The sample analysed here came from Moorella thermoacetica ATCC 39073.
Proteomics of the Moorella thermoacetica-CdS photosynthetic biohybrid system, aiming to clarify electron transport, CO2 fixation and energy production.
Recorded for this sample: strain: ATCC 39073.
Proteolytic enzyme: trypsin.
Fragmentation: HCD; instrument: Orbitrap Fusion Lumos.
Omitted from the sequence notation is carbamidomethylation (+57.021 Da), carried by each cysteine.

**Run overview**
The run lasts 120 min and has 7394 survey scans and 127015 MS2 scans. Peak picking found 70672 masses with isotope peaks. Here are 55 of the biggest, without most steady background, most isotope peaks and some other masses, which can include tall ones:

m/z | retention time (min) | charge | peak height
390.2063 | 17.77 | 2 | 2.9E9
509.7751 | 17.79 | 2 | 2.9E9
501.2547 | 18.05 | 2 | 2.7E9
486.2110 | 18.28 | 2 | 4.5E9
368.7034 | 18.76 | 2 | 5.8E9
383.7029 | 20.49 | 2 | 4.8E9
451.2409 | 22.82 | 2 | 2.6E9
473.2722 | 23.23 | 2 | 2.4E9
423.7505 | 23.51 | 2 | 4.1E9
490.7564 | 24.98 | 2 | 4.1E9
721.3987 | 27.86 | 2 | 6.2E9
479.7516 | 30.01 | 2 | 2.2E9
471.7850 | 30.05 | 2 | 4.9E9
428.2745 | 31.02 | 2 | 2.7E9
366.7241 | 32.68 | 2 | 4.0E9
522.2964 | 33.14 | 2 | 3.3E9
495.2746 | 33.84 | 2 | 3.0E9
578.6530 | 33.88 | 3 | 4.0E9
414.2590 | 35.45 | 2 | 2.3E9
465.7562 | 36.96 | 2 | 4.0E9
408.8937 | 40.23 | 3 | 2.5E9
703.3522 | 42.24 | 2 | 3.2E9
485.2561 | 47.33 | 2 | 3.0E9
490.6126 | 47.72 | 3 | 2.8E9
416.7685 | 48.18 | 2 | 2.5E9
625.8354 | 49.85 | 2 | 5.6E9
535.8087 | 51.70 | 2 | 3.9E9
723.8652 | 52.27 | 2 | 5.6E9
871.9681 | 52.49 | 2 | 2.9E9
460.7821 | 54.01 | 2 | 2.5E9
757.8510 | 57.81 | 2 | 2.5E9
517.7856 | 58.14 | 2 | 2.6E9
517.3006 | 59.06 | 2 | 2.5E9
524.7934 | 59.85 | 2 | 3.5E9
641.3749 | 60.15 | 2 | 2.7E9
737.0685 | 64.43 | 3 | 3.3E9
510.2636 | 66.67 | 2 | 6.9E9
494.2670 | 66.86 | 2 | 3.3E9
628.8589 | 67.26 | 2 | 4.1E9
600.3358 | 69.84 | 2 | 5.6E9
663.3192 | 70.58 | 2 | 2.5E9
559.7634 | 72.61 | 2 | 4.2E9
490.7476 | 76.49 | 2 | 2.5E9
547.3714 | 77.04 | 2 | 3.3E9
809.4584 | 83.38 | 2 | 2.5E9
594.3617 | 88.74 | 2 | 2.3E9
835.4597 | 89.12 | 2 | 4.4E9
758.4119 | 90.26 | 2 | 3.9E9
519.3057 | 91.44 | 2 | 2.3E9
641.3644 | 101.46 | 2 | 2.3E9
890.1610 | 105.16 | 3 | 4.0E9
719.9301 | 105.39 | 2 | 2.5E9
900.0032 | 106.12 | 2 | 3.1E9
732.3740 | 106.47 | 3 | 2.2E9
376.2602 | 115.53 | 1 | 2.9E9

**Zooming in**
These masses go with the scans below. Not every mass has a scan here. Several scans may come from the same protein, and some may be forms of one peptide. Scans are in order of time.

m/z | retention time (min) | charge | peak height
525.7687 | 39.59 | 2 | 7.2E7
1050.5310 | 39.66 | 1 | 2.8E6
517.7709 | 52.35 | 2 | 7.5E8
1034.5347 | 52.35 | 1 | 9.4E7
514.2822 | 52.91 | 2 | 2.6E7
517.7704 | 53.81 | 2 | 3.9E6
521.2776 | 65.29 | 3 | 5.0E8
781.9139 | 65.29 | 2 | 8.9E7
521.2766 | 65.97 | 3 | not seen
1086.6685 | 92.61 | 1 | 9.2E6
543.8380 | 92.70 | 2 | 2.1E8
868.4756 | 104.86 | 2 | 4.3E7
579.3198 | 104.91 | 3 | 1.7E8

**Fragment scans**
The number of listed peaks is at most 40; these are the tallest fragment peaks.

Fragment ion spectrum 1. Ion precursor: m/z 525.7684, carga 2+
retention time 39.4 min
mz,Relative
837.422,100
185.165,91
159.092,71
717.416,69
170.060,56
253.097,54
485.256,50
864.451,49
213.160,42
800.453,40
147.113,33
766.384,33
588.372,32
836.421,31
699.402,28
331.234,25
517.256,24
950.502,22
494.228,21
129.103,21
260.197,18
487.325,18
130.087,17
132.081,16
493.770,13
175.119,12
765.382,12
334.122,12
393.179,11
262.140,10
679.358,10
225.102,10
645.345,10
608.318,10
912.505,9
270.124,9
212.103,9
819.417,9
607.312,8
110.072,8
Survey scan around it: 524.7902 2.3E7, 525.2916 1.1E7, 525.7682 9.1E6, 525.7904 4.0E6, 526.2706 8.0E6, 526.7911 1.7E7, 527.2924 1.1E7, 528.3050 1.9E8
Peak assignments:
y1 +K 147.113
y2 +L 260.197
y3 +A 331.234
y5 +GV 487.325
y6 +T 588.372
y7 +E 717.416
y8 +M[+15.9949] 864.451
b2 +WM[+15.9949] 334.122
y1-H2O 129.103
y1-NH3 130.087
y7-H2O 699.402
y8-CH4SO 800.453
b2-CH4SO 270.124
prec-CH4SO^2 493.770
prec-NH3^2 517.256
imm W 159.092
Possible peptides: {"WM[+15.9949]ETGVALK": "almost certain"}
From: DoxX (Moth_0024, Q2RMH5)
Probably mixed in: VLASAITMDK (2+), giving b2 213.160, y2 262.140, y3 393.179, y4 494.228, y5 607.312, y7 765.382, y8 836.421

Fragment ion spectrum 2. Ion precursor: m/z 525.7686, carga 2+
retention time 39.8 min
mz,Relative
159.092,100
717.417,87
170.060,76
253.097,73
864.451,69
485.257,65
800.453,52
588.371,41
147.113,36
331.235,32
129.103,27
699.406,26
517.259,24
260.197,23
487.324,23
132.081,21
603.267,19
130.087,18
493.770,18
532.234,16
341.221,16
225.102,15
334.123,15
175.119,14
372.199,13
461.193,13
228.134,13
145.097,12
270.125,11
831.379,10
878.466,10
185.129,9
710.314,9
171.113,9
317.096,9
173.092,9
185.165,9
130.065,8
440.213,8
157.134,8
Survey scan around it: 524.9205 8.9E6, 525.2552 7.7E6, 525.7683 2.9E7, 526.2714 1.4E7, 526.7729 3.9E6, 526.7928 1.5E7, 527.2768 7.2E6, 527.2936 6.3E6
Same precursor as scan 1 and at about the same time. The peaks in common include that scan's b2, y1, y2, y3, y5, y6, y7 and y8.
Peak assignments:
y1 +K 147.113
y2 +L 260.197
y3 +A 331.235
y5 +GV 487.324
y6 +T 588.371
y7 +E 717.417
y8 +M[+15.9949] 864.451
b2 +WM[+15.9949] 334.123
y1-H2O 129.103
y1-NH3 130.087
y7-H2O 699.406
y8-CH4SO 800.453
b2-CH4SO 270.125
prec-CH4SO^2 493.770
prec-NH3^2 517.259
internal-AL-CO 157.134
internal-VA 171.113
internal-AL 185.129
internal-GVA 228.134
internal-GVAL 341.221
imm W 159.092
Possible peptides: {"WM[+15.9949]ETGVALK": "almost certain"}
From: DoxX (Moth_0024, Q2RMH5)

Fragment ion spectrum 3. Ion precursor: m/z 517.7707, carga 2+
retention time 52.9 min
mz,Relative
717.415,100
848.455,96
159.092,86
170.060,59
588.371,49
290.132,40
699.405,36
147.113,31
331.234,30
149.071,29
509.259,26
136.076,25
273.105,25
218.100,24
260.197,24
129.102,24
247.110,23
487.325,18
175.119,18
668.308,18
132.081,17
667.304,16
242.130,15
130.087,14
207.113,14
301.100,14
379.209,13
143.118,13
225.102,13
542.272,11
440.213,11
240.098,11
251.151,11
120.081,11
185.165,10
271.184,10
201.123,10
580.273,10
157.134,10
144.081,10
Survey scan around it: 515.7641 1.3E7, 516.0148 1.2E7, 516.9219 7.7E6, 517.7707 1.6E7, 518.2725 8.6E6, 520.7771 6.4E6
Relative to scan 1, the neutral mass is about 16.00 Da lighter. Shared peaks include that scan's y1, y2, y3, y5, y6 and y7. Moved by the same mass: scan 1's y8 to 848.455.
Peak assignments:
y1 +K 147.113
y2 +L 260.197
y3 +A 331.234
y5 +GV 487.325
y6 +T 588.371
y7 +E 717.415
y8 +M 848.455
y1-H2O 129.102
y1-NH3 130.087
y7-H2O 699.405
a2 290.132
prec-NH3^2 509.259
imm W 159.092
Possible peptides: {"WMETGVALK": "almost certain"}
From: DoxX (Moth_0024, Q2RMH5)
Probably mixed in: LHQYPELSFEER (3+), giving y1 175.119, b2 251.151, b3 379.209, b4 542.272, y4 580.273, y5 667.304

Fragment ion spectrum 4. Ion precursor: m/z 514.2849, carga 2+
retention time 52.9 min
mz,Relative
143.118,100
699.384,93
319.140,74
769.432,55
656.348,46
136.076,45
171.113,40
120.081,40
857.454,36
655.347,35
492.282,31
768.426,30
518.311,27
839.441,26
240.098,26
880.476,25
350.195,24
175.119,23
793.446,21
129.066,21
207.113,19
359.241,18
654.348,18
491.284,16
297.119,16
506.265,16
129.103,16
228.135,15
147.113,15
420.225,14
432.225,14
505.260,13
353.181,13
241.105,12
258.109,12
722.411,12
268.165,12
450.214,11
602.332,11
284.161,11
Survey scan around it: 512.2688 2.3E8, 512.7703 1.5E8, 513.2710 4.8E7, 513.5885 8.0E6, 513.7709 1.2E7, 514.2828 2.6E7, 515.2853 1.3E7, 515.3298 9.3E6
Peak assignments:
y2 +HY 319.140
y3 +I 432.225
y5 +GL 602.332
y6 +P 699.384
y6^2 350.195
y8 +GT 857.454
b2 +AV 171.113
b3 +G 228.135
y8-H2O 839.441
y8-H2O^2 420.225
a2 143.118
internal-PGL 268.165
internal-PGLIH 518.311
imm Y 136.076
Possible peptides: {"AVGTPGLIHY": "almost certain"}
From: DoxX (Moth_0024, Q2RMH5)

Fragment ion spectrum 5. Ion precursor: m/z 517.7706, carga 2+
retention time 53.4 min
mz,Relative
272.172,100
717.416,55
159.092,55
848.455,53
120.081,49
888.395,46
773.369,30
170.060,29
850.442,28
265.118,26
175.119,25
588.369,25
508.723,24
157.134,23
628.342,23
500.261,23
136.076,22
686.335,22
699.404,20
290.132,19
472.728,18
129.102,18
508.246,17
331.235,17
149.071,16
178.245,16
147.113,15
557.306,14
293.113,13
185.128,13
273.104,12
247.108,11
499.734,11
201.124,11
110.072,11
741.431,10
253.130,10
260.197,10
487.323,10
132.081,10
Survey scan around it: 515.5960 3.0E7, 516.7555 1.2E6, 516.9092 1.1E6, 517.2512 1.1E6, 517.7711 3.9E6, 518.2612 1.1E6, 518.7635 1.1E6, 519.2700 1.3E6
The same precursor as scan 3. Shared peaks include that scan's y1, y2, y3, y5, y6, y7 and y8.
Peak assignments:
y1 +K 147.113
y2 +L 260.197
y3 +A 331.235
y5 +GV 487.323
y6 +T 588.369
y7 +E 717.416
y8 +M 848.455
y1-H2O 129.102
y7-H2O 699.404
a2 290.132
imm W 159.092
Possible peptides: {"WMETGVALK": "almost certain"}
From: DoxX (Moth_0024, Q2RMH5)

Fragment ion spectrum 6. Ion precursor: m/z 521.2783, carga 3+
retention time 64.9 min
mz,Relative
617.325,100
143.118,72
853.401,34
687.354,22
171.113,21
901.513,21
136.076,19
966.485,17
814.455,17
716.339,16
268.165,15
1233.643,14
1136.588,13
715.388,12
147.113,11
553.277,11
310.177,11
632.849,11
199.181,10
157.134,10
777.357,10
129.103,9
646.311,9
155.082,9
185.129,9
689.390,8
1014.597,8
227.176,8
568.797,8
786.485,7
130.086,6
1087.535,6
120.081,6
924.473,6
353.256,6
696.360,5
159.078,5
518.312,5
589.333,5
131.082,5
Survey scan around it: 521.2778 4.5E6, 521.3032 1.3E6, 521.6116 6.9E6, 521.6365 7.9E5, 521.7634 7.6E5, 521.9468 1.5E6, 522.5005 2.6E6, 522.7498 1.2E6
Compared with scan 4, this peptide measures about 534.26 Da heavier. Recurring here: that scan's b2. Shifted by that mass, divided by the ion's charge: that scan's y2 to 853.401 (y6 here), y3 to 966.485 (y7 here), y5 to 1136.588 (y9 here), y6 to 1233.643 (y10 here), y6^2 to 617.325 (y10^2 here).
Peak assignments:
y1 +K 147.113
y2 +Y 310.177
y4 +GW 553.277
y5 +Y 716.339
y6 +H 853.401
y7 +I 966.485
y9 +GL 1136.588
y9^2 568.797
y10 +P 1233.643
y10^2 617.325
y12^2 +GT 696.360
b2 +AV 171.113
y1-H2O 129.103
y1-NH3 130.086
y12-H2O^2 687.354
a2 143.118
internal-GT-CO 131.082
internal-PG 155.082
internal-GT 159.078
internal-LI-CO 199.181
internal-LI 227.176
internal-PGL 268.165
internal-PGLIH 518.312
imm Y 136.076
Possible peptides: {"AVGTPGLIHYGWYK": "almost certain"}
From: DoxX (Moth_0024, Q2RMH5)

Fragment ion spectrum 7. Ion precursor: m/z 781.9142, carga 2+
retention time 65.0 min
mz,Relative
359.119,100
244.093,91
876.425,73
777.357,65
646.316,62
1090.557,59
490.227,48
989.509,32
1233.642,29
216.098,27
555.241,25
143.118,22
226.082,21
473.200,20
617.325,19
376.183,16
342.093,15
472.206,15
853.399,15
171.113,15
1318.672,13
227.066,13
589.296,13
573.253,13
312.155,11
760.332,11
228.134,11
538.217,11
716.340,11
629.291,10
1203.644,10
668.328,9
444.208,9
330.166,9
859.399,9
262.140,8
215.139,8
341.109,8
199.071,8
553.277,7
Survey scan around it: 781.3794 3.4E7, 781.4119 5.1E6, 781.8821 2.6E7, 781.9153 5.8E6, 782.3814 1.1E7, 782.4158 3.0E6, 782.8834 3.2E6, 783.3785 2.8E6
Peak assignments:
y4 553.277
y5 +Y 716.340
y6 +H 853.399
y10 1233.642
y10^2 617.325
b2 +AV 171.113
b3 +G 228.134
a2 143.118
Possible peptides: {"AVGTPGLIHYGWYK selected as M+1": "highly likely"}
From: DoxX (Moth_0024, Q2RMH5)

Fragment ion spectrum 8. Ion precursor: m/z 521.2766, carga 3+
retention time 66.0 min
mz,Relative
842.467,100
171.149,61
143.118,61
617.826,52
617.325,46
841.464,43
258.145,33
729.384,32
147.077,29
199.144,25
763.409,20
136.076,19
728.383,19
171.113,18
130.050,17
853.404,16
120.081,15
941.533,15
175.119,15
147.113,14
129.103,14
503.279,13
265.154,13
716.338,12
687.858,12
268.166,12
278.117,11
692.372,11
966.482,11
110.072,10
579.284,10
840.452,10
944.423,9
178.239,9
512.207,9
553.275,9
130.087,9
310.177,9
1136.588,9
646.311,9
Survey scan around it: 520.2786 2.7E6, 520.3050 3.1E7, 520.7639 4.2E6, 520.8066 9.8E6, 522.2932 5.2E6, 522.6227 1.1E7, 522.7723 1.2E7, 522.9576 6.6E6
Same precursor as scan 6. Shared peaks include that scan's y1, y2, y4, y5, y6, y7, y9 and y10^2.
Peak assignments:
y1 +K 147.113
y2 +Y 310.177
y4 +GW 553.275
y5 +Y 716.338
y6 +H 853.404
y7 +I 966.482
y9 +GL 1136.588
y10^2 +P 617.325
b2 +AV 171.113
y1-H2O 129.103
y1-NH3 130.087
y2-NH3^2 147.077
b12-H2O^2 617.826
a2 143.118
internal-VGT 258.145
internal-PGL 268.166
imm H 110.072
imm Y 136.076
Possible peptides: {"AVGTPGLIHYGWYK": "almost certain"}
From: DoxX (Moth_0024, Q2RMH5)

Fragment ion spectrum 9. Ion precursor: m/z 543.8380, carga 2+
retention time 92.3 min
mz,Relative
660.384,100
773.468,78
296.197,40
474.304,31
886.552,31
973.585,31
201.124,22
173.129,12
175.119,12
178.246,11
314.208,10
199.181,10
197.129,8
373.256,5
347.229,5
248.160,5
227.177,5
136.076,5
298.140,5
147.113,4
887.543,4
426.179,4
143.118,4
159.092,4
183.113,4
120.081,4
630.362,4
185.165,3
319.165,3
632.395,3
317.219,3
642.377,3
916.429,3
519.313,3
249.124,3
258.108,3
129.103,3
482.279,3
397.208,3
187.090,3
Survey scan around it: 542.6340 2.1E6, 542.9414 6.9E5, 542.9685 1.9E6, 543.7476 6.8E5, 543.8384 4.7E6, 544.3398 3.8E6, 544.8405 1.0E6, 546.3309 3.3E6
Peak assignments:
y1 +R 175.119
y3 +VV 373.256
y4 +T 474.304
y5 +W 660.384
y6 +L 773.468
y7 +I 886.552
y8 +S 973.585
b2 +LS 201.124
b3 +I 314.208
y5-H2O 642.377
b2-H2O 183.113
b3-H2O 296.197
a2 173.129
internal-IL-CO 199.181
internal-IL 227.177
imm W 159.092
Possible peptides: {"LSILWTVVR": "almost certain"}
From: DoxX (Moth_0024, Q2RMH5)

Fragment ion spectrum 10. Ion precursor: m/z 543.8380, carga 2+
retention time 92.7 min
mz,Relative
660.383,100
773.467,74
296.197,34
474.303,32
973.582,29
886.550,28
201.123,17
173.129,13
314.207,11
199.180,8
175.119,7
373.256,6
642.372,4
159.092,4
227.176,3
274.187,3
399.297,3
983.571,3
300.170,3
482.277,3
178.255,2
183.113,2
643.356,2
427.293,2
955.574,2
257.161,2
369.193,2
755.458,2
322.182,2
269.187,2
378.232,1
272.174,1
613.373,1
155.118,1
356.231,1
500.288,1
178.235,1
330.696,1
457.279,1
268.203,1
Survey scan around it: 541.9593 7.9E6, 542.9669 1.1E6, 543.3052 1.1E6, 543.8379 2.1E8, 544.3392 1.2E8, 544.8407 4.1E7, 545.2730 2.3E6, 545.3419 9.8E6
Same precursor as scan 9 and at about the same time. Shared peaks include that scan's b3, y1, y3, y4, y5, y6, y7 and y8.
Peak assignments:
y1 +R 175.119
y2 +V 274.187
y3 +V 373.256
y4 +T 474.303
y5 +W 660.383
y5^2 330.696
y6 +L 773.467
y7 +I 886.550
y8 +S 973.582
b2 +LS 201.123
b3 +I 314.207
b4 +L 427.293
b5 +W 613.373
y2-NH3 257.161
y3-NH3 356.231
y4-NH3 457.279
y5-H2O 642.372
y5-NH3 643.356
y5-NH3^2 322.182
y6-H2O 755.458
y6-H2O^2 378.232
y8-H2O 955.574
b2-H2O 183.113
b3-H2O 296.197
a2 173.129
a4 399.297
internal-IL-CO 199.180
internal-IL 227.176
internal-LW-CO 272.174
internal-LW 300.170
internal-SILW 500.288
imm W 159.092
Possible peptides: {"LSILWTVVR": "almost certain"}
From: DoxX (Moth_0024, Q2RMH5)

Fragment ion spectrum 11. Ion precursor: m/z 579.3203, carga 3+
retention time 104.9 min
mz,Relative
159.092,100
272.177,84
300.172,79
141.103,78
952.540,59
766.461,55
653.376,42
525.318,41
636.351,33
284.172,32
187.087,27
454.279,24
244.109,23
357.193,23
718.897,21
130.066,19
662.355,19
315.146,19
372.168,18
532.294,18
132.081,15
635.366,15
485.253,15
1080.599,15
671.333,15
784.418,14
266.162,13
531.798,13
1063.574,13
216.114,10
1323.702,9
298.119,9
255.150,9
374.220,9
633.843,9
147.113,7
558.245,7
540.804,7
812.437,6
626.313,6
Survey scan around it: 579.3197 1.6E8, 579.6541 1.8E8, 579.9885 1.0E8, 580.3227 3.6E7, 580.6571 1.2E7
Peak assignments:
y1 +K 147.113
y2 +H 284.172
y4 +GL 454.279
y5 +A 525.318
y6 +Q 653.376
y7 +L 766.461
y8 +W 952.540
y9 +Q 1080.599
y9^2 540.804
y10^2 +W 633.843
y11 +G 1323.702
y11^2 662.355
y12^2 +L 718.897
b2 +IW 300.172
b6 784.418
y2-H2O 266.162
y6-NH3 636.351
y9-NH3 1063.574
y9-NH3^2 532.294
a2 272.177
internal-GW-CO 216.114
internal-GW 244.109
internal-WQ 315.146
internal-WLG 357.193
internal-GWQ 372.168
internal-LGWQ 485.253
internal-GWQW 558.245
imm W 159.092
Possible peptides: {"IWLGWQWLQAGLHK": "almost certain"}
From: DoxX (Moth_0024, Q2RMH5)

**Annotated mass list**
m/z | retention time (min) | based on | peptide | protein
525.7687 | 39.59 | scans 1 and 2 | WM[+15.9949]ETGVALK | DoxX (Q2RMH5)
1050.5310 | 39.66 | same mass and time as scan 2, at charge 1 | WM[+15.9949]ETGVALK | DoxX (Q2RMH5)
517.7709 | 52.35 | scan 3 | WMETGVALK | DoxX (Q2RMH5)
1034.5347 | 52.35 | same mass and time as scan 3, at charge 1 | WMETGVALK | DoxX (Q2RMH5)
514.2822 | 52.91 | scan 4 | AVGTPGLIHY | DoxX (Q2RMH5)
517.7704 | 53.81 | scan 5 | WMETGVALK | DoxX (Q2RMH5)
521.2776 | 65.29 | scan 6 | AVGTPGLIHYGWYK | DoxX (Q2RMH5)
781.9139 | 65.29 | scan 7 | AVGTPGLIHYGWYK selected as M+1 | DoxX (Q2RMH5)
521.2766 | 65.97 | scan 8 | AVGTPGLIHYGWYK | DoxX (Q2RMH5)
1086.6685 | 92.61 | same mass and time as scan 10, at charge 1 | LSILWTVVR | DoxX (Q2RMH5)
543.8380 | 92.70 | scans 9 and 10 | LSILWTVVR | DoxX (Q2RMH5)
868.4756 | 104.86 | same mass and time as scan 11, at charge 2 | IWLGWQWLQAGLHK | DoxX (Q2RMH5)
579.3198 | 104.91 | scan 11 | IWLGWQWLQAGLHK | DoxX (Q2RMH5)

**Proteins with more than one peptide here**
- Scans 1, 2, 3, 4, 5, 6, 7, 8, 9, 10 and 11: 5 peptides of DoxX (Moth_0024, Q2RMH5). These scans cover residues 10-32, 38-46 and 52-65 of its 170 residues.